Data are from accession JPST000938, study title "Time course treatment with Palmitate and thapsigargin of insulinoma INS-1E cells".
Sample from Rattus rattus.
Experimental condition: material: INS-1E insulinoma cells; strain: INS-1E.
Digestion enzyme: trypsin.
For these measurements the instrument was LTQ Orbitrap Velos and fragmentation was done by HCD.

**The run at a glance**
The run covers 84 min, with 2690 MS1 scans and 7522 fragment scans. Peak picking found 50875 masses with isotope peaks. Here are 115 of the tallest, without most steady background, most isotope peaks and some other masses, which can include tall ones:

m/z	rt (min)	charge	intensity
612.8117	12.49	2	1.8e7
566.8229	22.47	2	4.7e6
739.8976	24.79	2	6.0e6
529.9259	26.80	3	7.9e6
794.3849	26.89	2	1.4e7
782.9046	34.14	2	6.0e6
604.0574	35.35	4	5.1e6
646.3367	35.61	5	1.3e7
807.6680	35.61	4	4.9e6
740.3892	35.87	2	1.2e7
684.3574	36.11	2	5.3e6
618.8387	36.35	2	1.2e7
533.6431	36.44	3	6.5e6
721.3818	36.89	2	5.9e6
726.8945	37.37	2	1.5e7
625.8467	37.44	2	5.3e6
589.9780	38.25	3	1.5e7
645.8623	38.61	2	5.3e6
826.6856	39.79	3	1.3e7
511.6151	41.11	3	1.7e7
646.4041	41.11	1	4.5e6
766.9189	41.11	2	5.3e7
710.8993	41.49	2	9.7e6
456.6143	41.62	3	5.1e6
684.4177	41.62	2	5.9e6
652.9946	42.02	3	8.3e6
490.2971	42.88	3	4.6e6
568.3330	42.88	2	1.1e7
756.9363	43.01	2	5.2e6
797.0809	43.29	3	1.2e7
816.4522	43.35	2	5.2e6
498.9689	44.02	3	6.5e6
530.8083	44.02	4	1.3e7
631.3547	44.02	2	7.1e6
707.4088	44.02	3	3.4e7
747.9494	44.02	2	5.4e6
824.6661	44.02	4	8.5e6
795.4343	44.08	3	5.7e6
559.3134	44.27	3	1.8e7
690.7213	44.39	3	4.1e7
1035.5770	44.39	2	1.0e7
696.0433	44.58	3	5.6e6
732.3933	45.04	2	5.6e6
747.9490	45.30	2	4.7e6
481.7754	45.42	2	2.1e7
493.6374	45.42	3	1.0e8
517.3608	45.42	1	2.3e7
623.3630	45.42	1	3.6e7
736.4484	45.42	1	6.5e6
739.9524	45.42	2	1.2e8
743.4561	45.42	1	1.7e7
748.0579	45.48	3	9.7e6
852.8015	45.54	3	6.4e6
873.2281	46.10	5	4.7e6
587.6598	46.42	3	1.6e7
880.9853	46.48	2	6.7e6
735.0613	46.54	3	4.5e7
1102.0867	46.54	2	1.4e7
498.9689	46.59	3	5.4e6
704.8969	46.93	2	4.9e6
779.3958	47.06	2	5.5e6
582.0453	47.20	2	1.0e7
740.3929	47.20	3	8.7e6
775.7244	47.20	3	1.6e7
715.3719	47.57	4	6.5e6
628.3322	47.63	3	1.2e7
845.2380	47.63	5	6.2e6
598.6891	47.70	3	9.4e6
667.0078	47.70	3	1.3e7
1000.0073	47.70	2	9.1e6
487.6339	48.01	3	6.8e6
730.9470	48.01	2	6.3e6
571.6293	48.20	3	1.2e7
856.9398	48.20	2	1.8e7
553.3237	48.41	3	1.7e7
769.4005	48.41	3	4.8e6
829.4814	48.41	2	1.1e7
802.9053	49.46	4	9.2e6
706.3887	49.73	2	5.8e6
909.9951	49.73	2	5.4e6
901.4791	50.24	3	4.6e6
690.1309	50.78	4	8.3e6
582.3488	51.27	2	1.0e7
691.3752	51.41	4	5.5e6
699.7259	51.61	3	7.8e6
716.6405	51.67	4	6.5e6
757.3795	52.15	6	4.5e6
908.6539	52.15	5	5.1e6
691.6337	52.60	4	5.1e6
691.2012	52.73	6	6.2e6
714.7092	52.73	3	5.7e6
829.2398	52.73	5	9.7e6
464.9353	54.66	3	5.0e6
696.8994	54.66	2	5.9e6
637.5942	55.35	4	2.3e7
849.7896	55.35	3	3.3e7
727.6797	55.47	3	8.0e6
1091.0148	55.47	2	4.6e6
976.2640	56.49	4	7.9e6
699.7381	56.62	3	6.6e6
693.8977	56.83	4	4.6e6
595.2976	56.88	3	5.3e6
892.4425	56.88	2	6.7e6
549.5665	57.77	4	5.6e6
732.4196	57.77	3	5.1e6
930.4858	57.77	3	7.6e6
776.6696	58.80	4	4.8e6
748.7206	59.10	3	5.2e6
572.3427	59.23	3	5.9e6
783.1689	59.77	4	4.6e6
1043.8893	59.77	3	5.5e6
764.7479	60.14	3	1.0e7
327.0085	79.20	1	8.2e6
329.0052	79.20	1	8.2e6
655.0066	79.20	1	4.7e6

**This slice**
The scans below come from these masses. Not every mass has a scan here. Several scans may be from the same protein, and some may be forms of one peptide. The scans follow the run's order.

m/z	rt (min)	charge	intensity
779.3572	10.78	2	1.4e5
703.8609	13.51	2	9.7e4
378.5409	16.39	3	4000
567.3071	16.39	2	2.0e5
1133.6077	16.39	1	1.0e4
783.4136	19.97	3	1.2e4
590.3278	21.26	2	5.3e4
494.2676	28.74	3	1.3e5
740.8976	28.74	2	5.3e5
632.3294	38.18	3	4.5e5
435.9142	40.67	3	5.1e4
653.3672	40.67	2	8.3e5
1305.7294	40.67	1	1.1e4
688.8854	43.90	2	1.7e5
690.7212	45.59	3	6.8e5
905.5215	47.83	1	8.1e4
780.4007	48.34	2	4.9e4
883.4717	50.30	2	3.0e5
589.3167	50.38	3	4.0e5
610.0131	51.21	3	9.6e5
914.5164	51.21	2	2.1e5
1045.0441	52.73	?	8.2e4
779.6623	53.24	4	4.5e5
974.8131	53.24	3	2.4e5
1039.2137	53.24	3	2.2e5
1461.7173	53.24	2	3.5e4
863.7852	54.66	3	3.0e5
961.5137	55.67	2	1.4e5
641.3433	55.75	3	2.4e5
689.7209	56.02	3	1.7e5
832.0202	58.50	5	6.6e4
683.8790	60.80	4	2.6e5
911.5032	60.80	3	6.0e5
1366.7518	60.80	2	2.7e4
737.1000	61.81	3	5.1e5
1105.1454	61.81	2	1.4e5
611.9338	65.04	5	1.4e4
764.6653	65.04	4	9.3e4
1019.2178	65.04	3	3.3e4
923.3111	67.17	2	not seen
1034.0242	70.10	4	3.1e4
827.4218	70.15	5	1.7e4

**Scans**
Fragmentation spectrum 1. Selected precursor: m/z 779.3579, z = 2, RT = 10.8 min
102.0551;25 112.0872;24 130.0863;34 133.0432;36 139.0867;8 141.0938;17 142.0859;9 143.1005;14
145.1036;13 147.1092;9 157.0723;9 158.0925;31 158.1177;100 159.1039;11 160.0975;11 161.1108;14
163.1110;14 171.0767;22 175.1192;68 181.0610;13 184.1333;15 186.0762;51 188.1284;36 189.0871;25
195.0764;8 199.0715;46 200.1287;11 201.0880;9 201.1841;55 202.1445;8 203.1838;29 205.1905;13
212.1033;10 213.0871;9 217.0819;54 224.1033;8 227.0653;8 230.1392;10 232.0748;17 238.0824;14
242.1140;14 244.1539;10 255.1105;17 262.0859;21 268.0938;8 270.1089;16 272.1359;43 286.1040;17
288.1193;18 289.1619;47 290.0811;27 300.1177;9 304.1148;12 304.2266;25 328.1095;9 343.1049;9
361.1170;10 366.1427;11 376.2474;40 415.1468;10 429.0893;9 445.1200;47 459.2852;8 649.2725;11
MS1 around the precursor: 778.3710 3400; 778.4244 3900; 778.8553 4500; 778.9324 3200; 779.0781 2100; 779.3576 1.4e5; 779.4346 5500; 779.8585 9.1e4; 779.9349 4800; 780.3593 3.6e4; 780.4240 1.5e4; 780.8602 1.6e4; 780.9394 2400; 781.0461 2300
Peaks accounted for: 175.1192 [y1]; 289.1619 [y2]; 649.2725 [y5]; 376.2474 [b1]; 158.0925 [y1-NH3]; 272.1359 [y2-NH3]; 459.2852 [b2-H2O]; 102.0551 [immonium E]; 112.0872 [immonium R-NH3]; 133.0432 [immonium C(cam)]
Possible sequences:
  [+304.2054]-ATSESEAC[+57.0215]ENR (strong, 90%)
Source protein: Nucleolar MIF4G domain-containing protein 1 (Nom1, A0A8I6AUC8, Rattus norvegicus)

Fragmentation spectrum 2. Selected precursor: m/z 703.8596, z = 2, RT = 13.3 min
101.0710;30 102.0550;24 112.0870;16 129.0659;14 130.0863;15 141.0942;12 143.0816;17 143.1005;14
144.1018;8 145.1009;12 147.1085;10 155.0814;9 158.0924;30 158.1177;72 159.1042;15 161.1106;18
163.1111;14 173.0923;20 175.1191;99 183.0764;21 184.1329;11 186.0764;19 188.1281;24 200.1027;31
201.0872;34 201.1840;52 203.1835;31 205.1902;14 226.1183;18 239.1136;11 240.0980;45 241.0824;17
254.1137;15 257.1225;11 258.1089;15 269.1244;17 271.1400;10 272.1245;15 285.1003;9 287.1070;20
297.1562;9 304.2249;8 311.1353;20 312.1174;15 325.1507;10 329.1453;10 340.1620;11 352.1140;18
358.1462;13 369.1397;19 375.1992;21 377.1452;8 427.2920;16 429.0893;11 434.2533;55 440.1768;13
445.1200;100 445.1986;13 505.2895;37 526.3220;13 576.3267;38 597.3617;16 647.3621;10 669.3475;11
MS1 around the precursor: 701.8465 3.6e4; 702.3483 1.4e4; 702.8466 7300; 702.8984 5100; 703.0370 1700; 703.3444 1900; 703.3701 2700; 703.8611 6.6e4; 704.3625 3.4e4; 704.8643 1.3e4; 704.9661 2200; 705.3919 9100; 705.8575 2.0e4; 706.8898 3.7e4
Peaks accounted for: 175.1191 [y1]; 375.1992 [y3]; 434.2533 [b1]; 505.2895 [b2]; 576.3267 [b3]; 647.3621 [b4]; 158.0924 [y1-NH3]; 271.1400 [int. AAQ]; 311.1353 [int. QEA-H2O]; 329.1453 [int. QEA]; 101.0710 [immonium Q]; 102.0550 [immonium E]; 112.0870 [immonium R-NH3]
Possible sequences:
  [+304.2054]-EAAAQQEAER (very strong, 99%)
Source protein: TBC1 domain family member 20 (Tbc1d20, F7EVY6, Rattus norvegicus)

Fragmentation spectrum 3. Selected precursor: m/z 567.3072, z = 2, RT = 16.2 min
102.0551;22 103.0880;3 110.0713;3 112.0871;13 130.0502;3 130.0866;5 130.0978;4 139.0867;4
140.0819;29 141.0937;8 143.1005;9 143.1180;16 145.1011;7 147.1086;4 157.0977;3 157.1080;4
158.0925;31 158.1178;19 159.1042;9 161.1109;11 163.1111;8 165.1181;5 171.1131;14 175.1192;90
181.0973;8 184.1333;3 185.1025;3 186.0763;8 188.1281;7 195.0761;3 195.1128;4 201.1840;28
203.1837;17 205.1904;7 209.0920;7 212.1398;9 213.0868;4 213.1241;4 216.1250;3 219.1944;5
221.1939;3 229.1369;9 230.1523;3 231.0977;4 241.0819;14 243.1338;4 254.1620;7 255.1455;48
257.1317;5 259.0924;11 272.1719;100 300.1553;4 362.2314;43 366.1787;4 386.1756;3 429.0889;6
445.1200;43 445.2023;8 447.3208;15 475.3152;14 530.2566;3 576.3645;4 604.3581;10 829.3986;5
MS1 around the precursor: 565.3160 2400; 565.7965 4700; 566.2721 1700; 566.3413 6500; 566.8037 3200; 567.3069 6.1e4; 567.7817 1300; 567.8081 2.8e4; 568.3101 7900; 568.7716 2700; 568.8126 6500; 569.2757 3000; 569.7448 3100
Peaks accounted for: 175.1192 [y1]; 272.1719 [y2]; 530.2566 [y4]; 362.2314 [b1]; 475.3152 [b2]; 604.3581 [b3]; 157.1080 [y1-H2O]; 158.0925 [y1-NH3]; 254.1620 [y2-H2O]; 255.1455 [y2-NH3]; 447.3208 [a2]; 576.3645 [a3]; 231.0977 [int. EE-CO]; 241.0819 [int. EE-H2O]; 243.1338 [int. LE]; 259.0924 [int. EE]; 102.0551 [immonium E]; 112.0871 [immonium R-NH3]
Possible sequences:
  [+304.2054]-GLEEEPR (very strong, 99%)
Source protein: Pleckstrin homology domain containing A5 (Plekha5, E9PTG5, Rattus norvegicus)

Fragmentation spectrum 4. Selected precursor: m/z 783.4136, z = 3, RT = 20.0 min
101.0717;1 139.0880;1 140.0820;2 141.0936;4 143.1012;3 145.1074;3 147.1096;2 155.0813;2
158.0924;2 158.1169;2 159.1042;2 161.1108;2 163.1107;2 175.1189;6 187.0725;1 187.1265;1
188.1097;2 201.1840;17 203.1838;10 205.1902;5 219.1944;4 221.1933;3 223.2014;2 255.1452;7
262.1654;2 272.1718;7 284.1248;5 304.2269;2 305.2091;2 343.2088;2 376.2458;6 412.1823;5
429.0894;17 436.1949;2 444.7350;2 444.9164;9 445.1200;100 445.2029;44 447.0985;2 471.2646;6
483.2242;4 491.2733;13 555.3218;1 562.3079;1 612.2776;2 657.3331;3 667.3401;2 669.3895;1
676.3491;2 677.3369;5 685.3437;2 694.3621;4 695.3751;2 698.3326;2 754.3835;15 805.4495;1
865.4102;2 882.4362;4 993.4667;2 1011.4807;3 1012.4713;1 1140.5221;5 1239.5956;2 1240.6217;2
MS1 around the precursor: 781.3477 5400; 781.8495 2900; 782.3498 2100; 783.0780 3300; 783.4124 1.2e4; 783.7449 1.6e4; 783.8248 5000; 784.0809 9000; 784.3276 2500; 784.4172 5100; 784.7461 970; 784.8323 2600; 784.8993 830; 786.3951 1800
Peaks accounted for: 175.1189 [y1]; 272.1718 [y2]; 343.2088 [y3]; 471.2646 [y4]; 657.3331 [y6]; 754.3835 [y7]; 882.4362 [y8]; 1011.4807 [y9]; 1140.5221 [y10]; 1239.5956 [y11]; 376.2458 [b1]; 491.2733 [b2]; 677.3369 [b4]; 555.3218 [b5^2]; 669.3895 [b7^2]; 158.0924 [y1-NH3]; 255.1452 [y2-NH3]; 865.4102 [y8-NH3]; 993.4667 [y9-H2O]; 284.1248 [int. PGE]; 412.1823 [int. EQPG]; 483.2242 [int. PGEQA]; 101.0717 [immonium Q]; 305.2091 [intact tag]; 1012.4713 [y9 13C]
Possible sequences:
  [+304.2054]-ADGEK[+304.2054]VEEQPGEQAPR (very strong, 99%)
Source protein: Hepatoma-derived growth factor-related protein 2 (Hdgfl2, Q925G1, Rattus norvegicus)

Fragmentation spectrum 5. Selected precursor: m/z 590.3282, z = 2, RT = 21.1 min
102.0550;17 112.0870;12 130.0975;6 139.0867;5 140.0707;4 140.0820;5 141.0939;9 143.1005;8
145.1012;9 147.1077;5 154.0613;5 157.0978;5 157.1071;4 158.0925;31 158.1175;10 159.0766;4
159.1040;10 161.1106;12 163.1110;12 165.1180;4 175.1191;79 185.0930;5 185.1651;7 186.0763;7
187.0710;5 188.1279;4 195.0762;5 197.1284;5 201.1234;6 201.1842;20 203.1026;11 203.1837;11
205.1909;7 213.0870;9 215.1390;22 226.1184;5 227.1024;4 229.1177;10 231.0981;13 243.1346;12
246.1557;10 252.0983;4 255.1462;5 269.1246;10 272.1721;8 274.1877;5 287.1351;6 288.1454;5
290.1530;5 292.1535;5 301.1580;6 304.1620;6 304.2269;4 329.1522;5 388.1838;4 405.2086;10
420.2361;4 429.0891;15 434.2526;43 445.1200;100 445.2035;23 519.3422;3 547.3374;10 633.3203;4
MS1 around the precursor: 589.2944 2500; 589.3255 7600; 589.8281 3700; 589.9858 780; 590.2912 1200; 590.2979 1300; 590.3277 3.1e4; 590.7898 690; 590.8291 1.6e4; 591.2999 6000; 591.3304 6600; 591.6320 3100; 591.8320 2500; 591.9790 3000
Peaks accounted for: 175.1191 [y1]; 304.1620 [y2]; 405.2086 [y3]; 633.3203 [y5]; 434.2526 [b1]; 547.3374 [b2]; 157.1071 [y1-H2O]; 158.0925 [y1-NH3]; 287.1351 [y2-NH3]; 388.1838 [y3-NH3]; 519.3422 [a2]; 102.0550 [immonium E]; 112.0870 [immonium R-NH3]
Possible sequences:
  [+304.2054]-ELVETER (strong, 85%)
  [+304.2054]-EIVETER (very weak, 10%)
Leucine and isoleucine cannot be told apart here.
Source protein: Triple functional domain protein (Trio, F1M0Z1, Rattus norvegicus) (or a close relative)

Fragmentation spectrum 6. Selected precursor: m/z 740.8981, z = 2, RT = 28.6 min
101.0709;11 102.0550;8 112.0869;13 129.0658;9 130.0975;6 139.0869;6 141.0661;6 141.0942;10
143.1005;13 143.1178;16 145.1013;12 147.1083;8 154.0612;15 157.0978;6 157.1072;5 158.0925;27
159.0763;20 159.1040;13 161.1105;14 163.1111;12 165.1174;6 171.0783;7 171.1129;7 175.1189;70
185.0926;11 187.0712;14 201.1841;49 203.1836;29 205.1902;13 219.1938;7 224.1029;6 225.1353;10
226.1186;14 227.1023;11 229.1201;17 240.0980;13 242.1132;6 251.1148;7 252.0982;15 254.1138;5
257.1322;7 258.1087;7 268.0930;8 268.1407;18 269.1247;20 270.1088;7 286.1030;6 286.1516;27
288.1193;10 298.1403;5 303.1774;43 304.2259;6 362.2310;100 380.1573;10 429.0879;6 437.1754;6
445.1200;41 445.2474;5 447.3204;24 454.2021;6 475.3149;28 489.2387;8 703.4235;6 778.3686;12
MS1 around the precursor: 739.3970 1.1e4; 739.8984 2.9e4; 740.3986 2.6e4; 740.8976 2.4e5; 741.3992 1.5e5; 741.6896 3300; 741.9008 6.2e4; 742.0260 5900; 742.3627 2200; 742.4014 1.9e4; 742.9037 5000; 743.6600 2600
Peaks accounted for: 175.1189 [y1]; 303.1774 [y2]; 489.2387 [y4]; 778.3686 [y7]; 362.2310 [b1]; 475.3149 [b2]; 703.4235 [b4]; 157.1072 [y1-H2O]; 158.0925 [y1-NH3]; 286.1516 [y2-NH3]; 447.3204 [a2]; 270.1088 [int. TGE-H2O]; 288.1193 [int. TGE]; 101.0709 [immonium Q]; 102.0550 [immonium E]; 112.0869 [immonium R-NH3]
Possible sequences:
  [+304.2054]-GIIDSTTGEQR (very strong, 99%)
Source protein: Plasma membrane calcium-transporting ATPase 3 (Atp2b3, Q64568, Rattus norvegicus)

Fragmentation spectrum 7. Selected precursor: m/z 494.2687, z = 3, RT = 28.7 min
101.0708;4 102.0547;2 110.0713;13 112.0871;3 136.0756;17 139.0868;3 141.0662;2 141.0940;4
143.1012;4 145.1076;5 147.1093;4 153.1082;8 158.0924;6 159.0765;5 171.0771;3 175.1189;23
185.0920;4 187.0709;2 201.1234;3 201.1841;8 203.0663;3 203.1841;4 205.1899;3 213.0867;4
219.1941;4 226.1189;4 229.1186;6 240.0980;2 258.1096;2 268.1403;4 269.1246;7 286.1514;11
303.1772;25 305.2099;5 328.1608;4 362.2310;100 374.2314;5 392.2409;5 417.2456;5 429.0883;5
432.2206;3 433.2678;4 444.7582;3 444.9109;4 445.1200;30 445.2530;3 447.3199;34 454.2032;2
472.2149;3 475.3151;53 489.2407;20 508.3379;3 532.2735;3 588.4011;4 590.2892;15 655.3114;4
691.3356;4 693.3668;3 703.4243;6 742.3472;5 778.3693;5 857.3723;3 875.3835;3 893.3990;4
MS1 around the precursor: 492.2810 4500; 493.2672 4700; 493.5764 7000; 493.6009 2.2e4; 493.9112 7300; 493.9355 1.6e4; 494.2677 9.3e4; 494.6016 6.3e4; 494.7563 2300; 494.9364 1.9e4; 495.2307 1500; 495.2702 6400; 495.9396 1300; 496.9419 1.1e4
The same neutral mass as scan 6, in a different charge state and at about the same time. Shared peaks include that scan's b1, b2, b4, y1, y2, y4 and y7.
Peaks accounted for: 175.1189 [y1]; 303.1772 [y2]; 432.2206 [y3]; 489.2407 [y4]; 590.2892 [y5]; 691.3356 [y6]; 778.3693 [y7]; 893.3990 [y8]; 362.2310 [b1]; 475.3151 [b2]; 588.4011 [b3]; 703.4243 [b4]; 158.0924 [y1-NH3]; 286.1514 [y2-NH3]; 472.2149 [y4-NH3]; 875.3835 [y8-H2O]; 447.3199 [a2]; 141.0662 [int. TG-H2O]; 159.0765 [int. TG]; 187.0709 [int. GE]; 201.1234 [int. ID-CO]; 203.0663 [int. DS]; 229.1186 [int. ID]; 240.0980 [int. EQ-H2O]; 258.1096 [int. EQ]; 101.0708 [immonium Q]; 102.0547 [immonium E]; 112.0871 [immonium R-NH3]; 305.2099 [intact tag]
Possible sequences:
  [+304.2054]-GIIDSTTGEQR (very strong, 99%)
Source protein: Plasma membrane calcium-transporting ATPase 3 (Atp2b3, Q64568, Rattus norvegicus)

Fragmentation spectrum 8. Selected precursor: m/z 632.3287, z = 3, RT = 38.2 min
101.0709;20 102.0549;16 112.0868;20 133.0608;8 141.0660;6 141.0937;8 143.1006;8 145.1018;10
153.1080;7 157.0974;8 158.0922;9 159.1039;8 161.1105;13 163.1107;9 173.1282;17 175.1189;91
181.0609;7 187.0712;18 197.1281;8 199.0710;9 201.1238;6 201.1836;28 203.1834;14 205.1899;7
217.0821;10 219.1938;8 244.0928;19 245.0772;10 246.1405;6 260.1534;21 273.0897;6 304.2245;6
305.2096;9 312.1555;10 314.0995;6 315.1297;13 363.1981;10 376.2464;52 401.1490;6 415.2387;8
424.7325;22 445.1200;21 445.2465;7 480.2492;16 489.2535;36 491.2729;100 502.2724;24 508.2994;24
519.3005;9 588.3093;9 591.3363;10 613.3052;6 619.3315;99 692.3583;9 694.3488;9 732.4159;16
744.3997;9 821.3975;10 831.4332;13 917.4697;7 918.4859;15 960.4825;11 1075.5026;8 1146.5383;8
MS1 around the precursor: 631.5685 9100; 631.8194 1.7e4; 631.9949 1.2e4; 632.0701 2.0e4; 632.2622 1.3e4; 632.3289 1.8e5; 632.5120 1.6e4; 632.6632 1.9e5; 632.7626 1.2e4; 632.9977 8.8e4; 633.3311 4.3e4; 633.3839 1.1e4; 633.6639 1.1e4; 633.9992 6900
Peaks accounted for: 175.1189 [y1]; 519.3005 [y4]; 260.1534 [y4^2]; 424.7325 [y7^2]; 489.2535 [y8^2]; 376.2464 [b1]; 491.2729 [b2]; 619.3315 [b3]; 732.4159 [b4]; 918.4859 [b6]; 158.0922 [y1-NH3]; 415.2387 [y3-NH3]; 502.2724 [y4-NH3]; 744.3997 [y6-NH3]; 831.4332 [y7-NH3]; 960.4825 [y8-NH3]; 480.2492 [y8-H2O^2]; 1075.5026 [y9-NH3]; 1146.5383 [y10-NH3]; 694.3488 [y12-NH3^2]; 591.3363 [a3]; 173.1282 [int. SL-CO]; 187.0712 [int. AD]; 199.0710 [int. ES-H2O]; 201.1238 [int. SL]; 217.0821 [int. ES]; 244.0928 [int. DQ]; 245.0772 [int. DE]; 101.0709 [immonium Q]; 102.0549 [immonium E]; 112.0868 [immonium R-NH3]; 305.2096 [intact tag]
Possible sequences:
  [+304.2054]-ADQLADESLESTRR (very strong, 99%)
Source protein: Synaptosomal-associated protein 25 (Snap25, P60881, Rattus norvegicus)

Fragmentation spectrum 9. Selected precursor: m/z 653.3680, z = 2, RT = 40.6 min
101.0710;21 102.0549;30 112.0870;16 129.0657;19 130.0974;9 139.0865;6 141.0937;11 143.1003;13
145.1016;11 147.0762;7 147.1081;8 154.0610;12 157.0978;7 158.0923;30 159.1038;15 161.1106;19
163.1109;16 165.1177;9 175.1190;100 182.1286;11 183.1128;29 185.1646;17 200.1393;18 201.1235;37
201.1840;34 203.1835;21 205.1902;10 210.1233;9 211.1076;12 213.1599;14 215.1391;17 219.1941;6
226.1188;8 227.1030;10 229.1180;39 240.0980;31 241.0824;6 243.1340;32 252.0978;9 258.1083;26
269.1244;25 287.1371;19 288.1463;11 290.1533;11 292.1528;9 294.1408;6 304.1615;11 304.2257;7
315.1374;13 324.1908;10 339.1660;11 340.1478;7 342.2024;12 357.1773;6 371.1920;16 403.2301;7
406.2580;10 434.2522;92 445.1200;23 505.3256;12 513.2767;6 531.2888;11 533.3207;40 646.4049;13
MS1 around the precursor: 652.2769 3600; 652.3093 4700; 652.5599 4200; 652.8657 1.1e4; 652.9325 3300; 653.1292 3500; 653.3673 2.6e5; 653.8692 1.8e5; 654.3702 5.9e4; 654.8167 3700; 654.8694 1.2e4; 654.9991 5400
Peaks accounted for: 175.1190 [y1]; 304.1615 [y2]; 403.2301 [y3]; 531.2888 [y4]; 434.2522 [b1]; 533.3207 [b2]; 646.4049 [b3]; 158.0923 [y1-NH3]; 287.1371 [y2-NH3]; 513.2767 [y4-H2O]; 406.2580 [a1]; 505.3256 [a2]; 324.1908 [int. VLE-H2O]; 339.1660 [int. EQV-H2O]; 342.2024 [int. VLE]; 357.1773 [int. EQV]; 371.1920 [int. LEQ]; 101.0710 [immonium Q]; 102.0549 [immonium E]; 112.0870 [immonium R-NH3]
Possible sequences:
  [+304.2054]-EVLEQVER (very strong, 99%)
Source protein: Tyrosine-protein kinase Yes (Yes1, F1LM93, Rattus norvegicus) (or a close relative)

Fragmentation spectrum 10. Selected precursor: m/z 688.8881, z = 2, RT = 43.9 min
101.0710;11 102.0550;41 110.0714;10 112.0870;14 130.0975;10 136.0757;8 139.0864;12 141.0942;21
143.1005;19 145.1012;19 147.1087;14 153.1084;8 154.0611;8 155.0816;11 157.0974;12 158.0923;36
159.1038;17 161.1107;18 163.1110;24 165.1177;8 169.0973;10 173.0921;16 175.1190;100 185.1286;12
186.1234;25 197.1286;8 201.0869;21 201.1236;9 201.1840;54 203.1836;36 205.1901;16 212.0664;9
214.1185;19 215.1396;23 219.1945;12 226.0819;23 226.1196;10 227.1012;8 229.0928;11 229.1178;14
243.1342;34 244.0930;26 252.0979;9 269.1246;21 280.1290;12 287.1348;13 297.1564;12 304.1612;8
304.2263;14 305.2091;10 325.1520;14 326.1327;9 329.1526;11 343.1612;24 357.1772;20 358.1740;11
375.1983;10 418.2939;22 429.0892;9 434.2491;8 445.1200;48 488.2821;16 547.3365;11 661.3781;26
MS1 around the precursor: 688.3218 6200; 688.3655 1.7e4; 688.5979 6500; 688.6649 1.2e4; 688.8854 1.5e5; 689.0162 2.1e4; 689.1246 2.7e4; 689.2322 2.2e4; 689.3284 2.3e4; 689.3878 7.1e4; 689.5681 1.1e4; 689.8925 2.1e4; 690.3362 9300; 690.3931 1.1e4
Peaks accounted for: 175.1190 [y1]; 304.1612 [y2]; 375.1983 [y3]; 488.2821 [y4]; 418.2939 [b1]; 547.3365 [b2]; 661.3781 [b3]; 158.0923 [y1-NH3]; 287.1348 [y2-NH3]; 358.1740 [y3-NH3]; 325.1520 [int. ENV-H2O]; 343.1612 [int. ENV]; 102.0550 [immonium E]; 112.0870 [immonium R-NH3]; 305.2091 [intact tag]
Possible sequences:
  [+304.2054]-LENVELAER (very strong, 99%)
Source protein: Taxilin alpha (Txlna, B2GV14, Rattus norvegicus)

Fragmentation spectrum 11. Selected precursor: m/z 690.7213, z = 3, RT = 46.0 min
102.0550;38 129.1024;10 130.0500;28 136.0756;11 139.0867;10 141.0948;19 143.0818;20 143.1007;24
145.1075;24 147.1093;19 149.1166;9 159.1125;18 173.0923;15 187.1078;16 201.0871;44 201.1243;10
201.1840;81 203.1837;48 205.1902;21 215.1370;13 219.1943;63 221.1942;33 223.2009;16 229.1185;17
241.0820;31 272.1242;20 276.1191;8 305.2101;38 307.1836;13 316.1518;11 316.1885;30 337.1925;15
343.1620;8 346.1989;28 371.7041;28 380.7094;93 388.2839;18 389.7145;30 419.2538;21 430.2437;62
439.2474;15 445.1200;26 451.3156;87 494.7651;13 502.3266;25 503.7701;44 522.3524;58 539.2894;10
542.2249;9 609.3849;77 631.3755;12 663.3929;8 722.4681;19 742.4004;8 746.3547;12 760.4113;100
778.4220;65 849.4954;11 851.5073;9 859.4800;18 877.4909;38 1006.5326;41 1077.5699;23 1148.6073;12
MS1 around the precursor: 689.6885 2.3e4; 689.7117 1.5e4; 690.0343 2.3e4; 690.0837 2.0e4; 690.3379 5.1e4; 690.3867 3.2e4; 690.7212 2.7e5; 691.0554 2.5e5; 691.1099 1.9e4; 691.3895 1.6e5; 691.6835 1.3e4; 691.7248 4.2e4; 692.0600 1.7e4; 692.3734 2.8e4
Peaks accounted for: 451.3156 [y1]; 522.3524 [y2]; 609.3849 [y3]; 722.4681 [y4]; 851.5073 [y5]; 130.0500 [b1]; 346.1989 [b3^2]; 778.4220 [b4]; 389.7145 [b4^2]; 877.4909 [b5]; 439.2474 [b5^2]; 1006.5326 [b6]; 503.7701 [b6^2]; 1077.5699 [b7]; 539.2894 [b7^2]; 1148.6073 [b8]; 241.0820 [b2-H2O]; 337.1925 [b3-H2O^2]; 760.4113 [b4-H2O]; 380.7094 [b4-H2O^2]; 859.4800 [b5-H2O]; 430.2437 [b5-H2O^2]; 494.7651 [b6-H2O^2]; 102.0550 [a1]; 663.3929 [a3]; 849.4954 [a5]; 143.0818 [int. AA]; 159.1125 [int. SV-CO]; 173.0923 [int. EA-CO]; 187.1078 [int. SV]; 201.0871 [int. EA]; 201.1243 [int. LS]; 229.1185 [int. VE]; 272.1242 [int. EAA]; 316.1518 [int. SVE]; 343.1620 [int. EAAA]; 305.2101 [intact tag]
Possible sequences:
  [+42.0106]-SEK[+304.2054]SVEAAAELSAK[+304.2054] (very strong, 99%)
Source protein: Parathymosin (Ptms, P04550, Rattus norvegicus)

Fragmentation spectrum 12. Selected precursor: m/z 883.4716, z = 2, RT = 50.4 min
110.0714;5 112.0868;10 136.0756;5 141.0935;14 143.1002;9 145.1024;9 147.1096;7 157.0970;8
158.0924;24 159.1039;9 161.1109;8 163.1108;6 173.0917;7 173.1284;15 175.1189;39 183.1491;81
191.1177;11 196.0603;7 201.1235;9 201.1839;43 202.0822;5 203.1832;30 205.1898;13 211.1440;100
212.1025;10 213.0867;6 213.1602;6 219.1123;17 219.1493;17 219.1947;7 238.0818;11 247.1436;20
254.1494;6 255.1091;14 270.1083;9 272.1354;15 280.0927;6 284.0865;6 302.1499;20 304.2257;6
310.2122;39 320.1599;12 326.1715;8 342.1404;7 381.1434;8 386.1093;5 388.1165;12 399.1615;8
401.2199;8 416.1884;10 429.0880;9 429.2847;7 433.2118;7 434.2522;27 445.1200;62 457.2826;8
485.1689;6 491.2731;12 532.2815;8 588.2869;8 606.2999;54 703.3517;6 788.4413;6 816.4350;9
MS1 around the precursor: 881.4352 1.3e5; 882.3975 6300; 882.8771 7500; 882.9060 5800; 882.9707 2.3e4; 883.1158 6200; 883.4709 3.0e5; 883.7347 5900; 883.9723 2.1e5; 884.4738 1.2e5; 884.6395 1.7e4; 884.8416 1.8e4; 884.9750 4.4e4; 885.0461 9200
Peaks accounted for: 175.1189 [y1]; 433.2118 [y4]; 532.2815 [y5]; 434.2522 [b1]; 491.2731 [b2]; 606.2999 [b3]; 703.3517 [b4]; 816.4350 [b5]; 158.0924 [y1-NH3]; 272.1354 [y2-NH3]; 416.1884 [y4-NH3]; 588.2869 [b3-H2O]; 788.4413 [a5]; 270.1083 [int. GDP]; 302.1499 [int. FAT-H2O]; 310.2122 [int. PLV]; 320.1599 [int. FAT]; 326.1715 [int. DPL]; 457.2826 [int. PLVF]; 112.0868 [immonium R-NH3]
Possible sequences:
  [+304.2054]-EGDPLVFATVGSNR (very strong, 99%)
Source protein: Polycomb protein EED (Eed, A0A8J8YPE2, Rattus norvegicus)

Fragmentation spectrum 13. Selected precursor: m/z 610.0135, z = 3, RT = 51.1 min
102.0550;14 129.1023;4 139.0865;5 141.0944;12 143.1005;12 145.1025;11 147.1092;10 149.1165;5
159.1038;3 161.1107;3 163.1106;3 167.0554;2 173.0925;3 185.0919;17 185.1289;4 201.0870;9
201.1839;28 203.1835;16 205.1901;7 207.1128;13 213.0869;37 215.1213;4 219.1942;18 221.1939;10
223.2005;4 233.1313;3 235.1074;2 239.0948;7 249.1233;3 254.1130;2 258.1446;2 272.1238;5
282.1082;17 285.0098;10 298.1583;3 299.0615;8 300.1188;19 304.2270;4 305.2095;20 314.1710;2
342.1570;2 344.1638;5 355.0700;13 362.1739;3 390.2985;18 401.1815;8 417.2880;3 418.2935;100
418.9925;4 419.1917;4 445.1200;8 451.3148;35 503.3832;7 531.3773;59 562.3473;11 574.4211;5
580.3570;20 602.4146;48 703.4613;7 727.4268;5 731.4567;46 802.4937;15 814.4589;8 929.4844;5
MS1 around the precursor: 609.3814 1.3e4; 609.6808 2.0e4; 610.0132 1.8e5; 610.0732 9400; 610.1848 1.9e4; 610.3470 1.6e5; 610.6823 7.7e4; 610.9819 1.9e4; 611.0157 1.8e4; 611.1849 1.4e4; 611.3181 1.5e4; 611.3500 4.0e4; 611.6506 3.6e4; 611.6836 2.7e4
Peaks accounted for: 451.3148 [y1]; 580.3570 [y2]; 727.4268 [y3]; 814.4589 [y4]; 929.4844 [y5]; 418.2935 [b1]; 531.3773 [b2]; 602.4146 [b3]; 731.4567 [b4]; 802.4937 [b5]; 562.3473 [y2-H2O]; 390.2985 [a1]; 503.3832 [a2]; 574.4211 [a3]; 703.4613 [a4]; 173.0925 [int. AE-CO]; 185.0919 [int. PD-CO]; 185.1289 [int. LA]; 201.0870 [int. AE]; 207.1128 [int. SF-CO]; 213.0869 [int. PD]; 235.1074 [int. SF]; 254.1130 [int. AEA-H2O]; 272.1238 [int. AEA]; 282.1082 [int. PDS-H2O]; 300.1188 [int. PDS]; 314.1710 [int. LAE]; 102.0550 [immonium E]; 305.2095 [intact tag]
Possible sequences:
  [+304.2054]-ILAEAPDSFEK[+304.2054] (very strong, 99%)
Source protein: Nuclear pore complex protein Nup88 (Nup88, O08658, Rattus norvegicus)

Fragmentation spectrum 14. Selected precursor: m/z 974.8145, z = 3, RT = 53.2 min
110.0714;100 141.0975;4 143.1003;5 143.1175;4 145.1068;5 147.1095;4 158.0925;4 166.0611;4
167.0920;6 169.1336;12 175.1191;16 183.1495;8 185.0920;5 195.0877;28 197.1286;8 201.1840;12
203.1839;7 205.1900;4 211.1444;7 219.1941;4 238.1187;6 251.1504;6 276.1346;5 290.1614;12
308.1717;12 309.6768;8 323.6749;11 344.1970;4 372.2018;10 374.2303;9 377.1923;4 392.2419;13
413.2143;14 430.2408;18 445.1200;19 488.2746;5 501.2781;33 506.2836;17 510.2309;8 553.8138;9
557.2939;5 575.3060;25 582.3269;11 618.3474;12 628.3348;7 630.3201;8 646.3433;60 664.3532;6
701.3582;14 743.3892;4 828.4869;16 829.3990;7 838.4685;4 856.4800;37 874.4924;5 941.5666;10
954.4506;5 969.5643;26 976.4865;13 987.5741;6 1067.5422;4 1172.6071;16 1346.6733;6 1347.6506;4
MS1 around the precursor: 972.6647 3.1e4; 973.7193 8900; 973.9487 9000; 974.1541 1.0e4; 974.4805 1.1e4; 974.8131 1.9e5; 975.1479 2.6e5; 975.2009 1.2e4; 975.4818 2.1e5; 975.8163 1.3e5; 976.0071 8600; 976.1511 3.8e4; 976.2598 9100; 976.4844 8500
Peaks accounted for: 175.1191 [y1]; 430.2408 [y4]; 501.2781 [y5]; 630.3201 [y6]; 701.3582 [y7]; 976.4865 [y9]; 1172.6071 [y11]; 1346.6733 [y13]; 392.2419 [b1]; 506.2836 [b2]; 954.4506 [b6]; 1067.5422 [b7]; 158.0925 [y1-NH3]; 413.2143 [y4-NH3]; 488.2746 [b2-H2O]; 575.3060 [b3-H3PO4]; 646.3433 [b4-H3PO4]; 743.3892 [b5-H3PO4]; 856.4800 [b6-H3PO4]; 969.5643 [b7-H3PO4]; 553.8138 [b8-H3PO4^2]; 582.3269 [b9-H3PO4^2]; 167.0920 [int. HG-CO]; 169.1336 [int. PV-CO]; 183.1495 [int. PL-CO]; 185.0920 [int. SP]; 195.0877 [int. HG]; 197.1286 [int. PV]; 211.1444 [int. PL]; 251.1504 [int. IH]; 276.1346 [int. FQ]; 308.1717 [int. IHG]; 344.1970 [int. PVF]; 110.0714 [immonium H]
Possible sequences:
  [+304.2054]-SNS[+79.9663]APLIHGLSDSSPVFQAEAPSAR (strong, 95%)
Source protein: P2R1A-PPP2R2A-interacting phosphatase regulator 1 (Pabir1, Q6AYT4, Rattus norvegicus)

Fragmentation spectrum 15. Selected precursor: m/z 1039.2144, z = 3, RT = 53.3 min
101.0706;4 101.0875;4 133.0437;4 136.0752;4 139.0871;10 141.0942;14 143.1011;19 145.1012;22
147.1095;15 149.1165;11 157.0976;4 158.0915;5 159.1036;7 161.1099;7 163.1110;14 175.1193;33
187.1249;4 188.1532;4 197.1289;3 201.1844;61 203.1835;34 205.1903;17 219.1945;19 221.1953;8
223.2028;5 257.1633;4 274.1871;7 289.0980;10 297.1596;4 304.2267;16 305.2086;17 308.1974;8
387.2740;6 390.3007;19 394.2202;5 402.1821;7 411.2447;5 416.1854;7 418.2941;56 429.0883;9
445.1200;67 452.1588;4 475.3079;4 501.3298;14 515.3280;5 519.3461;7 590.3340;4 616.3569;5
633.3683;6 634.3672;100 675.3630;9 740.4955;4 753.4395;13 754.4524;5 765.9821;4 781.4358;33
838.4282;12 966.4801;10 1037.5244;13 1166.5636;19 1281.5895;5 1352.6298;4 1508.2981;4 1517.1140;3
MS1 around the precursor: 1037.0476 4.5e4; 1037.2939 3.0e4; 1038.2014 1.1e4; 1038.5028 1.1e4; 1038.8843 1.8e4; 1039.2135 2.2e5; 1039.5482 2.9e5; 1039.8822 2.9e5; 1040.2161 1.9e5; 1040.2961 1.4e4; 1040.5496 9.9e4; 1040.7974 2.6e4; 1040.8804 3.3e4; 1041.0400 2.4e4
Peaks accounted for: 175.1193 [y1]; 274.1871 [y2]; 387.2740 [y3]; 515.3280 [y4]; 675.3630 [y5]; 838.4282 [y6]; 966.4801 [y7]; 1037.5244 [y8]; 1166.5636 [y9]; 1281.5895 [y10]; 1352.6298 [y11]; 418.2941 [b1]; 519.3461 [b2]; 634.3672 [b3]; 781.4358 [b4]; 158.0915 [y1-NH3]; 257.1633 [y2-NH3]; 501.3298 [b2-H2O]; 616.3569 [b3-H2O]; 390.3007 [a1]; 753.4395 [a4]; 289.0980 [int. C[+57.0215]Q]; 308.1974 [int. PPI]; 402.1821 [int. C[+57.0215]QL]; 452.1588 [int. QYC[+57.0215]]; 740.4955 [int. PPIK[+304.2054]]; 101.0706 [immonium Q]; 133.0437 [immonium C(cam)]; 136.0752 [immonium Y]; 305.2086 [intact tag]; 754.4524 [a4 13C]
Possible sequences:
  [+304.2054]-LTDFPPIK[+304.2054]DQADEAQYC[+57.0215]QLVR (very strong, 99%)
Source protein: Branched-chain alpha-ketoacid dehydrogenase kinase (Bckdk, Q00972, Rattus norvegicus)

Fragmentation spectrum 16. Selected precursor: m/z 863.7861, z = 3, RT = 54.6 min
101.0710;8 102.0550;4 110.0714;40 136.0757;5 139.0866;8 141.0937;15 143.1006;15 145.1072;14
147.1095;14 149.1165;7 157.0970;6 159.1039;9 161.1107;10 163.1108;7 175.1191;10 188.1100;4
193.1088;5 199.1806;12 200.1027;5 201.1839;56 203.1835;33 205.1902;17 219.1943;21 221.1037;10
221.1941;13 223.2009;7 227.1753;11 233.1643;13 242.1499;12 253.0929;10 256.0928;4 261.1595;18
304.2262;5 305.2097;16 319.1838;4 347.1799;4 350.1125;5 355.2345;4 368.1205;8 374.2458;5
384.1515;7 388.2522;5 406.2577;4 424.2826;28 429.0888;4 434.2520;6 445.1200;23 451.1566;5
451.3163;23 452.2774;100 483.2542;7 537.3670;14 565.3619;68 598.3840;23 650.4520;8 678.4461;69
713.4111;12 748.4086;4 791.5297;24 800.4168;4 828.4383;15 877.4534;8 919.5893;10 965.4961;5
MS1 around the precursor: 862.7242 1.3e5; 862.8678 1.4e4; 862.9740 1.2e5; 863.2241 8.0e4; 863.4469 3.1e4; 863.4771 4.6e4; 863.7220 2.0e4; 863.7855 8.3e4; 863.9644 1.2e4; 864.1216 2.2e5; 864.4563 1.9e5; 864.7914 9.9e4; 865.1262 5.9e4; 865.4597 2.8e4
Peaks accounted for: 451.3163 [y1]; 598.3840 [y2]; 713.4111 [y3]; 828.4383 [y4]; 965.4961 [y5]; 483.2542 [y5^2]; 452.2774 [b1]; 565.3619 [b2]; 678.4461 [b3]; 791.5297 [b4]; 919.5893 [b5]; 424.2826 [a1]; 537.3670 [a2]; 650.4520 [a3]; 157.0970 [int. VG]; 199.1806 [int. IL-CO]; 200.1027 [int. QA]; 227.1753 [int. IL]; 242.1499 [int. IQ]; 253.0929 [int. HD]; 355.2345 [int. LIQ]; 368.1205 [int. HDD]; 101.0710 [immonium Q]; 102.0550 [immonium E]; 110.0714 [immonium H]; 305.2097 [intact tag]
Possible sequences:
  [+304.2054]-FILIQASDVGEM[+15.9949]HDDFK[+304.2054] (very strong, 99%)
Source protein: Gasdermin A (Gsdma, D3ZA32, Rattus norvegicus)

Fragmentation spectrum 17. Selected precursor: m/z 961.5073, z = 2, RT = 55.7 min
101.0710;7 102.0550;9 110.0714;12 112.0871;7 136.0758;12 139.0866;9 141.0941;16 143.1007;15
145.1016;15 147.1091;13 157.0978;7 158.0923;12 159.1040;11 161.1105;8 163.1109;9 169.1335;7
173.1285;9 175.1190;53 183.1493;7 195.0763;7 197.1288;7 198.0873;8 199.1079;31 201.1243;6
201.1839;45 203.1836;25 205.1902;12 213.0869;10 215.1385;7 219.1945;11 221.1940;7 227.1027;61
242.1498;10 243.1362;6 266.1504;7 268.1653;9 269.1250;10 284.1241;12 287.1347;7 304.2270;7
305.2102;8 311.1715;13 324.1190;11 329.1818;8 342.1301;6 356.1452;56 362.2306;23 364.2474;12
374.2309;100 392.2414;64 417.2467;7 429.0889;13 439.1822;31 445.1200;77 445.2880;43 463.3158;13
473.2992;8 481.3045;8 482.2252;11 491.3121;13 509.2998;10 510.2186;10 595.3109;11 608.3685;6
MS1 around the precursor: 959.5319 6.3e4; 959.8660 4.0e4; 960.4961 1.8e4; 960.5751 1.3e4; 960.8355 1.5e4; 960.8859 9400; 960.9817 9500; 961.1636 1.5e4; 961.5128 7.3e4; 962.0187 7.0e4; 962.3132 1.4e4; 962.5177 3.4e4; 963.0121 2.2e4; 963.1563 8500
Peaks accounted for: 175.1190 [y1]; 417.2467 [y3]; 392.2414 [b1]; 491.3121 [b2]; 158.0923 [y1-NH3]; 287.1347 [y2-NH3]; 473.2992 [b2-H2O]; 364.2474 [a1]; 463.3158 [a2]; 101.0710 [immonium Q]; 102.0550 [immonium E]; 112.0871 [immonium R-NH3]; 305.2102 [intact tag]
Possible sequences:
  [+304.2054]-SVPEEM[+15.9949]ALLQSLER (strong, 90%)
Source protein: Leucine rich repeat containing 40 (Lrrc40, A0A8I6GL58, Rattus norvegicus)

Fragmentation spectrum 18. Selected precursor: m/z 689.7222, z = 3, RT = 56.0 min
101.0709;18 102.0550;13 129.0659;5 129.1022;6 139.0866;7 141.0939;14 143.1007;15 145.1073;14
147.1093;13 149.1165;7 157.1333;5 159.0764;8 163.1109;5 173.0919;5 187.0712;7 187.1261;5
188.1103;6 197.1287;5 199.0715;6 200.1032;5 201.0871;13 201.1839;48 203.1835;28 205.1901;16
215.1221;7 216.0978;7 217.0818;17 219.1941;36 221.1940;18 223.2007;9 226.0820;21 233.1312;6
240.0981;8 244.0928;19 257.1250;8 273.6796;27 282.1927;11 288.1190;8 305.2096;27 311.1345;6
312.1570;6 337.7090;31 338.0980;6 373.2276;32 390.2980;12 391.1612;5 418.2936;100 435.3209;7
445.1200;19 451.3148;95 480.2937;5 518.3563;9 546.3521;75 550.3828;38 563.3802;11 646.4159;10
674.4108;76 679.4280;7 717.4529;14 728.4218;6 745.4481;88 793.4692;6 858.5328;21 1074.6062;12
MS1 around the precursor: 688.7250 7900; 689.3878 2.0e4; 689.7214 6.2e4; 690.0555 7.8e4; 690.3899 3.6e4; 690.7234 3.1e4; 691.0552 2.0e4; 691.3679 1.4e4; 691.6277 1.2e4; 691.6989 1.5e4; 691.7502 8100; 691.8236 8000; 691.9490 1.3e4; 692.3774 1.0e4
Peaks accounted for: 451.3148 [y1]; 550.3828 [y2]; 679.4280 [y3]; 793.4692 [y4]; 418.2936 [b1]; 546.3521 [b2]; 674.4108 [b3]; 745.4481 [b4]; 858.5328 [b5]; 1074.6062 [b7]; 728.4218 [b4-NH3]; 390.2980 [a1]; 518.3563 [a2]; 646.4159 [a3]; 717.4529 [a4]; 159.0764 [int. DA-CO]; 173.0919 [int. AE-CO]; 187.0712 [int. DA]; 199.0715 [int. TD-H2O]; 200.1032 [int. QA]; 201.0871 [int. AE]; 216.0978 [int. EN-CO]; 217.0818 [int. TD]; 226.0820 [int. EN-H2O]; 244.0928 [int. EN]; 257.1250 [int. QQ]; 288.1190 [int. TDA]; 101.0709 [immonium Q]; 102.0550 [immonium E]; 305.2096 [intact tag]
Possible sequences:
  [+304.2054]-LQQALTDAENEVK[+304.2054] (very strong, 99%)
Source protein: Similar to thyroid hormone receptor interactor 11 (LOC314393, A6JEJ2, Rattus norvegicus)

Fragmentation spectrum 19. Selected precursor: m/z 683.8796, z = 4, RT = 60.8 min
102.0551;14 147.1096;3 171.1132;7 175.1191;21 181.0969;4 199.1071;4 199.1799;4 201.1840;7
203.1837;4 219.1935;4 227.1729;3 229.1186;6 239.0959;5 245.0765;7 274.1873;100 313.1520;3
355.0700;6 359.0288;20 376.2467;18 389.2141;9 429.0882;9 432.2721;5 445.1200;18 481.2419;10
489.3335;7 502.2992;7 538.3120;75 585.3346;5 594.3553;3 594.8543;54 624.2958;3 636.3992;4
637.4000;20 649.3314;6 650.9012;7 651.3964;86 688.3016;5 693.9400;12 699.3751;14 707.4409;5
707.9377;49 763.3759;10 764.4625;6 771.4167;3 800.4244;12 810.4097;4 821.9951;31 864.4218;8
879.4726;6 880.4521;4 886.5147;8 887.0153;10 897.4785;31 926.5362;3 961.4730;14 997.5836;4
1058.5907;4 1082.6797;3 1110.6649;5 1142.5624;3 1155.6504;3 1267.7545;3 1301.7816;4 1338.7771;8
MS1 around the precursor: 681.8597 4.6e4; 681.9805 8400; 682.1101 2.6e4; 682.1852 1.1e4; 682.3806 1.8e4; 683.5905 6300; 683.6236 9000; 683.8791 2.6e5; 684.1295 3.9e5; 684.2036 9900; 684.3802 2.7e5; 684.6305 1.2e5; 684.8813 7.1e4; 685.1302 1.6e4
Peaks accounted for: 175.1191 [y1]; 274.1873 [y2]; 389.2141 [y3]; 502.2992 [y4]; 649.3314 [y5]; 763.3759 [y6]; 864.4218 [y7]; 961.4730 [y8]; 481.2419 [y8^2]; 376.2467 [b1]; 489.3335 [b2]; 636.3992 [b3]; 707.4409 [b4]; 432.2721 [b5^2]; 538.3120 [b7^2]; 594.8543 [b8^2]; 1301.7816 [b9]; 651.3964 [b9^2]; 707.9377 [b10^2]; 821.9951 [b12^2]; 886.5147 [b13^2]; 585.3346 [y5-CH4SO]; 699.3751 [y6-CH4SO]; 800.4244 [y7-CH4SO]; 897.4785 [y8-CH4SO]; 1058.5907 [b7-NH3]; 926.5362 [b14-NH3^2]; 171.1132 [int. PT-CO]; 181.0969 [int. PT-H2O]; 199.1071 [int. PT]; 199.1799 [int. LL-CO]; 227.1729 [int. LL]; 229.1186 [int. DL]; 245.0765 [int. DE]; 313.1520 [int. PTN]; 688.3016 [int. PTNM[+15.9949]LD]; 102.0551 [immonium E]; 887.0153 [b13^2 13C]
Possible sequences:
  [+304.2054]-ALFARPDLLLLDEPTNM[+15.9949]LDVR (very strong, 99%)
Source protein: ATP-binding cassette sub-family F member 3 (Abcf3, Q66H39, Rattus norvegicus)

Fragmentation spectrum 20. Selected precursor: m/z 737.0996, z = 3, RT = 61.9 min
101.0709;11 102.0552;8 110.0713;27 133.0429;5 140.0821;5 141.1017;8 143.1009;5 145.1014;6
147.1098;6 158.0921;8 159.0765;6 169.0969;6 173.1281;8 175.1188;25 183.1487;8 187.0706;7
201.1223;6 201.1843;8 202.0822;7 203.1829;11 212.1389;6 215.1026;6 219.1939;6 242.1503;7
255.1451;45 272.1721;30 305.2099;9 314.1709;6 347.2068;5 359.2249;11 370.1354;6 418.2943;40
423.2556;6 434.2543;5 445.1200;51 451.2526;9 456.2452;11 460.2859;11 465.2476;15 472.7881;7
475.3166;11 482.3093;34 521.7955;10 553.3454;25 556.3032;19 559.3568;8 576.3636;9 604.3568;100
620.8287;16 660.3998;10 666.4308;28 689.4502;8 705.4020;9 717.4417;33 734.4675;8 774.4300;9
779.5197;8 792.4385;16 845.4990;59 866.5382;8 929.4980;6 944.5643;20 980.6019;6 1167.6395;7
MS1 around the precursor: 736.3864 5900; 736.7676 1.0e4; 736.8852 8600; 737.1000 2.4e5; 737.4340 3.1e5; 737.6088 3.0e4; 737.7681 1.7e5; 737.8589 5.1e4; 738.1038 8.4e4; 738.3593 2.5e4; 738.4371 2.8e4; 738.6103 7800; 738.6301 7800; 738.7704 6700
Peaks accounted for: 175.1188 [y1]; 272.1721 [y2]; 482.3093 [y4]; 553.3454 [y5]; 666.4308 [y6]; 779.5197 [y7]; 866.5382 [y8]; 980.6019 [y9]; 418.2943 [b1]; 475.3166 [b2]; 604.3568 [b3]; 717.4417 [b4]; 845.4990 [b5]; 944.5643 [b6]; 158.0921 [y1-NH3]; 255.1451 [y2-NH3]; 576.3636 [a3]; 689.4502 [a4]; 141.1017 [int. AP-CO]; 159.0765 [int. GE-CO]; 169.0969 [int. AP]; 173.1281 [int. SL-CO]; 187.0706 [int. GE]; 201.1223 [int. SL]; 202.0822 [int. NS]; 215.1026 [int. VD]; 242.1503 [int. IQ]; 314.1709 [int. VVD]; 101.0709 [immonium Q]; 102.0552 [immonium E]; 305.2099 [intact tag]
Possible sequences:
  [+304.2054]-LGEIQVVDANSLLAPLPR (very strong, 99%)
Source protein: Cytosolic endo-beta-N-acetylglucosaminidase (Engase, A6HL61, Rattus norvegicus)

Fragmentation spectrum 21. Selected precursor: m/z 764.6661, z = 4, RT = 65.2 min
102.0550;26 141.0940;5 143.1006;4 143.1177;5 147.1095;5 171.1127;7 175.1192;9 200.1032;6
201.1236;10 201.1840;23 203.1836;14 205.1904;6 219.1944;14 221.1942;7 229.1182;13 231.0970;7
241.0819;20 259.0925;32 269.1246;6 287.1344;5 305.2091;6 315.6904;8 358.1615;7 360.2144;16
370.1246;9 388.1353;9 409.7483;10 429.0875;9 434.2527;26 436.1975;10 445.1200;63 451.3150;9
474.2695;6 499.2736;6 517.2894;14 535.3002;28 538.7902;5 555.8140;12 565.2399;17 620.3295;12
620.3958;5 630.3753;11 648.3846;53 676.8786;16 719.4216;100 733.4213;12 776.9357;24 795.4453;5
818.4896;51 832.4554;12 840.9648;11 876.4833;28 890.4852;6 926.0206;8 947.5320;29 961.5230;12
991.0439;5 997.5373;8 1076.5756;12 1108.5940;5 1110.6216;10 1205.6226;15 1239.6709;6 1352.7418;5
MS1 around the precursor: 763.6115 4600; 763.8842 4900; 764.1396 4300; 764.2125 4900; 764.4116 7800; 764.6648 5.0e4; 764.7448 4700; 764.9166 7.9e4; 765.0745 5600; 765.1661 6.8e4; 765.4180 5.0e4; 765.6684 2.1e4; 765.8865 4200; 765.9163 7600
Peaks accounted for: 175.1192 [y1]; 436.1975 [y3]; 565.2399 [y4]; 997.5373 [y5]; 499.2736 [y5^2]; 1110.6216 [y6]; 555.8140 [y6^2]; 1239.6709 [y7]; 620.3295 [y7^2]; 1352.7418 [y8]; 676.8786 [y8^2]; 733.4213 [y9^2]; 776.9357 [y10^2]; 840.9648 [y11^2]; 876.4833 [y12^2]; 926.0206 [y13^2]; 434.2527 [b1]; 535.3002 [b2]; 648.3846 [b3]; 719.4216 [b4]; 818.4896 [b5]; 947.5320 [b6]; 1076.5756 [b7]; 1205.6226 [b8]; 832.4554 [y11-NH3^2]; 517.2894 [b2-H2O]; 630.3753 [b3-H2O]; 620.3958 [a3]; 143.1177 [int. AV-CO]; 171.1127 [int. AV]; 200.1032 [int. AQ]; 201.1236 [int. SL]; 229.1182 [int. VE]; 231.0970 [int. EE-CO]; 241.0819 [int. EE-H2O]; 259.0925 [int. EE]; 269.1246 [int. AQS-H2O]; 287.1344 [int. AQS]; 358.1615 [int. VEE]; 370.1246 [int. EEE-H2O]; 388.1353 [int. EEE]; 102.0550 [immonium E]; 305.2091 [intact tag]
Possible sequences:
  [+304.2054]-ETLAVEEEVAQSLLELK[+304.2054]EC[+57.0215]TR (very strong, 99%)
Source protein: Kinetochore protein Spc24 (Spc24, D4A1C5, Rattus norvegicus)

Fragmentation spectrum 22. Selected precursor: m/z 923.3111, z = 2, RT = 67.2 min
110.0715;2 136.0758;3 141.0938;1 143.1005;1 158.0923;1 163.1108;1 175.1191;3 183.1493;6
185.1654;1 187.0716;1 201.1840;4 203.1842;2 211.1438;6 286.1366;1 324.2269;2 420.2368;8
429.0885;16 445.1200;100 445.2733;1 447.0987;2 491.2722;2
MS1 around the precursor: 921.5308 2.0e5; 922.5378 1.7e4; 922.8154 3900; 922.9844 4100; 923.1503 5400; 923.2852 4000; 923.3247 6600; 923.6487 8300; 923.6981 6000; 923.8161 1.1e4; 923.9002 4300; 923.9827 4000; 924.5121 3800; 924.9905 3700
Peaks accounted for: -
Possible sequences: none found

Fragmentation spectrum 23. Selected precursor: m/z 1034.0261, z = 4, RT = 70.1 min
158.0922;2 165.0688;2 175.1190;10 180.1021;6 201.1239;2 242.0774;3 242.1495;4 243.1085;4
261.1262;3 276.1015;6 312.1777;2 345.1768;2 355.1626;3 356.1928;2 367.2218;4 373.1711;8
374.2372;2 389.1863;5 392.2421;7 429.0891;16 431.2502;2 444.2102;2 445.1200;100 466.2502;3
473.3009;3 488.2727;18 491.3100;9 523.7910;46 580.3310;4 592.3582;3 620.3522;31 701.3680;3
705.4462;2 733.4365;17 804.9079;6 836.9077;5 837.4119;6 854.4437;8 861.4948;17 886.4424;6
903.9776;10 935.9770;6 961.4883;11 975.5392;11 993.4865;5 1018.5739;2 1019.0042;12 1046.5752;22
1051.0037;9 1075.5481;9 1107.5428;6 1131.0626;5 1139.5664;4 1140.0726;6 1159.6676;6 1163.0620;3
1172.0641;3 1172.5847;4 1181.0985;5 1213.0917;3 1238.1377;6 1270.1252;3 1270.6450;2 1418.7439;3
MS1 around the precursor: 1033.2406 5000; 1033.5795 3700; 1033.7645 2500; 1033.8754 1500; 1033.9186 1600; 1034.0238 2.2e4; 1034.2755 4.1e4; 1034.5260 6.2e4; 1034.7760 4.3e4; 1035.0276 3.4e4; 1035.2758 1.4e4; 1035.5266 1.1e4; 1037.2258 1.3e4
Peaks accounted for: 175.1190 [y1]; 312.1777 [y2]; 444.2102 [y7^2]; 836.9077 [y15^2]; 886.4424 [y16^2]; 935.9770 [y17^2]; 993.4865 [y18^2]; 1051.0037 [y19^2]; 1107.5428 [y20^2]; 392.2421 [b1]; 491.3100 [b2]; 620.3522 [b3]; 733.4365 [b4]; 861.4948 [b5]; 975.5392 [b6]; 1046.5752 [b7]; 1159.6676 [b8]; 1418.7439 [b11]; 158.0922 [y1-NH3]; 466.2502 [y4-CH4SO]; 804.9079 [y15-CH4SO^2]; 854.4437 [y16-CH4SO^2]; 903.9776 [y17-CH4SO^2]; 961.4883 [y18-CH4SO^2]; 1019.0042 [y19-CH4SO^2]; 1075.5481 [y20-CH4SO^2]; 1163.0620 [y21-NH3^2]; 473.3009 [b2-H2O]; 592.3582 [a3]; 705.4462 [a4]; 1018.5739 [a7]; 242.1495 [int. ALG]; 356.1928 [int. IQN]; 373.1711 [int. LGSD]; 389.1863 [int. IM[+15.9949]Q]; 837.4119 [y15^2 13C]
Possible sequences:
  [+304.2054]-SVEIQNALGSDIIM[+15.9949]QLDDVVSSTVTGPRVEEAM[+15.9949]HR (very strong, 99%)
Source protein: Queuine tRNA-ribosyltransferase catalytic subunit 1 (Qtrt1, Q4QR99, Rattus norvegicus)

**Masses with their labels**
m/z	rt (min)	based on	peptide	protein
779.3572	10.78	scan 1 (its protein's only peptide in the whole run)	[+304.2054]-ATSESEAC[+57.0215]ENR	Nom1 (rests on one peptide)
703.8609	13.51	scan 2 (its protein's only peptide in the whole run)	[+304.2054]-EAAAQQEAER	Tbc1d20 (rests on one peptide)
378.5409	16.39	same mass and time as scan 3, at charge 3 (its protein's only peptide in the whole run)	[+304.2054]-GLEEEPR	Plekha5 (rests on one peptide)
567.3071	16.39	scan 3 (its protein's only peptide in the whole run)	[+304.2054]-GLEEEPR	Plekha5 (rests on one peptide)
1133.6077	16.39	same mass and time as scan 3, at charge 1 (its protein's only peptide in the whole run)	[+304.2054]-GLEEEPR	Plekha5 (rests on one peptide)
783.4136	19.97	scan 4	[+304.2054]-ADGEK[+304.2054]VEEQPGEQAPR	Hdgfl2
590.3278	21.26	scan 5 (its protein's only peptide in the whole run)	[+304.2054]-ELVETER	Trio (or a close relative) (rests on one peptide)
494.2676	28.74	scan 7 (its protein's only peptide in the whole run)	[+304.2054]-GIIDSTTGEQR	Atp2b3 (rests on one peptide)
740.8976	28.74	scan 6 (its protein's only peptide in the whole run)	[+304.2054]-GIIDSTTGEQR	Atp2b3 (rests on one peptide)
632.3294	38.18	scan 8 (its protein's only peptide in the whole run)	[+304.2054]-ADQLADESLESTRR	Snap25 (rests on one peptide)
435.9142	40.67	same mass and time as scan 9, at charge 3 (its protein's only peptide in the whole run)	[+304.2054]-EVLEQVER	Yes1 (or a close relative) (rests on one peptide)
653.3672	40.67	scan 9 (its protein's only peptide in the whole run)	[+304.2054]-EVLEQVER	Yes1 (or a close relative) (rests on one peptide)
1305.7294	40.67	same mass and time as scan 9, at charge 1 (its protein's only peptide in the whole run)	[+304.2054]-EVLEQVER	Yes1 (or a close relative) (rests on one peptide)
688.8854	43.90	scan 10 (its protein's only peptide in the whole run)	[+304.2054]-LENVELAER	Txlna (rests on one peptide)
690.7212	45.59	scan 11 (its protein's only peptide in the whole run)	[+42.0106]-SEK[+304.2054]SVEAAAELSAK[+304.2054]	Ptms (rests on one peptide)
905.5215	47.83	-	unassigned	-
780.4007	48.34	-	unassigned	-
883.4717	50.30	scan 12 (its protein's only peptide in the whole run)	[+304.2054]-EGDPLVFATVGSNR	Eed (rests on one peptide)
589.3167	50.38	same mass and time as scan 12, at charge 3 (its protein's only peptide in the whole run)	[+304.2054]-EGDPLVFATVGSNR	Eed (rests on one peptide)
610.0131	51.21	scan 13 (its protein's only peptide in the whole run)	[+304.2054]-ILAEAPDSFEK[+304.2054]	Nup88 (rests on one peptide)
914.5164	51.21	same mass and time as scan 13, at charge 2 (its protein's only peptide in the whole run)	[+304.2054]-ILAEAPDSFEK[+304.2054]	Nup88 (rests on one peptide)
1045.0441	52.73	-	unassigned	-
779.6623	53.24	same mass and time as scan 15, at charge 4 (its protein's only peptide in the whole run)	[+304.2054]-LTDFPPIK[+304.2054]DQADEAQYC[+57.0215]QLVR	Bckdk (rests on one peptide)
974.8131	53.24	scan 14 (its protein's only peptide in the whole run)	[+304.2054]-SNS[+79.9663]APLIHGLSDSSPVFQAEAPSAR	Pabir1 (rests on one peptide)
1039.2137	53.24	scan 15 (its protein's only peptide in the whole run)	[+304.2054]-LTDFPPIK[+304.2054]DQADEAQYC[+57.0215]QLVR	Bckdk (rests on one peptide)
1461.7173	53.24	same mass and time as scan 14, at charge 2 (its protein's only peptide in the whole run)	[+304.2054]-SNS[+79.9663]APLIHGLSDSSPVFQAEAPSAR	Pabir1 (rests on one peptide)
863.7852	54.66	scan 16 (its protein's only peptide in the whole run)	[+304.2054]-FILIQASDVGEM[+15.9949]HDDFK[+304.2054]	Gsdma (rests on one peptide)
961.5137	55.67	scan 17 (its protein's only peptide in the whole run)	[+304.2054]-SVPEEM[+15.9949]ALLQSLER	Lrrc40 (rests on one peptide)
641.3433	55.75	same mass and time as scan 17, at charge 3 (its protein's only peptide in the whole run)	[+304.2054]-SVPEEM[+15.9949]ALLQSLER	Lrrc40 (rests on one peptide)
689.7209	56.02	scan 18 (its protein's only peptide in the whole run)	[+304.2054]-LQQALTDAENEVK[+304.2054]	Similar to thyroid hormone receptor interactor 11 (A6JEJ2) (rests on one peptide)
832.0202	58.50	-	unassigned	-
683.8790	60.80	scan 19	[+304.2054]-ALFARPDLLLLDEPTNM[+15.9949]LDVR	Abcf3
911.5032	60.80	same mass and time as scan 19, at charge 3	[+304.2054]-ALFARPDLLLLDEPTNM[+15.9949]LDVR	Abcf3
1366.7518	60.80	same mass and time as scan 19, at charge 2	[+304.2054]-ALFARPDLLLLDEPTNM[+15.9949]LDVR	Abcf3
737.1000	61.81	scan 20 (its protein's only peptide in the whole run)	[+304.2054]-LGEIQVVDANSLLAPLPR	Engase (rests on one peptide)
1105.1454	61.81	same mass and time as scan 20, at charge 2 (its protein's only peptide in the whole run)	[+304.2054]-LGEIQVVDANSLLAPLPR	Engase (rests on one peptide)
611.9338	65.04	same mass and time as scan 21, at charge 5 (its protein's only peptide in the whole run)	[+304.2054]-ETLAVEEEVAQSLLELK[+304.2054]EC[+57.0215]TR	Spc24 (rests on one peptide)
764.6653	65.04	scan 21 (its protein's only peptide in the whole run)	[+304.2054]-ETLAVEEEVAQSLLELK[+304.2054]EC[+57.0215]TR	Spc24 (rests on one peptide)
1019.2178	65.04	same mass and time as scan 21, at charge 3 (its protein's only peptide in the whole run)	[+304.2054]-ETLAVEEEVAQSLLELK[+304.2054]EC[+57.0215]TR	Spc24 (rests on one peptide)
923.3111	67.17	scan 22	unassigned	-
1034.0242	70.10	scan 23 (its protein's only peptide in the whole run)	[+304.2054]-SVEIQNALGSDIIM[+15.9949]QLDDVVSSTVTGPRVEEAM[+15.9949]HR	Qtrt1 (rests on one peptide)
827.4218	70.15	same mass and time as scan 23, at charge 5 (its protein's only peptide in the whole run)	[+304.2054]-SVEIQNALGSDIIM[+15.9949]QLDDVVSSTVTGPRVEEAM[+15.9949]HR	Qtrt1 (rests on one peptide)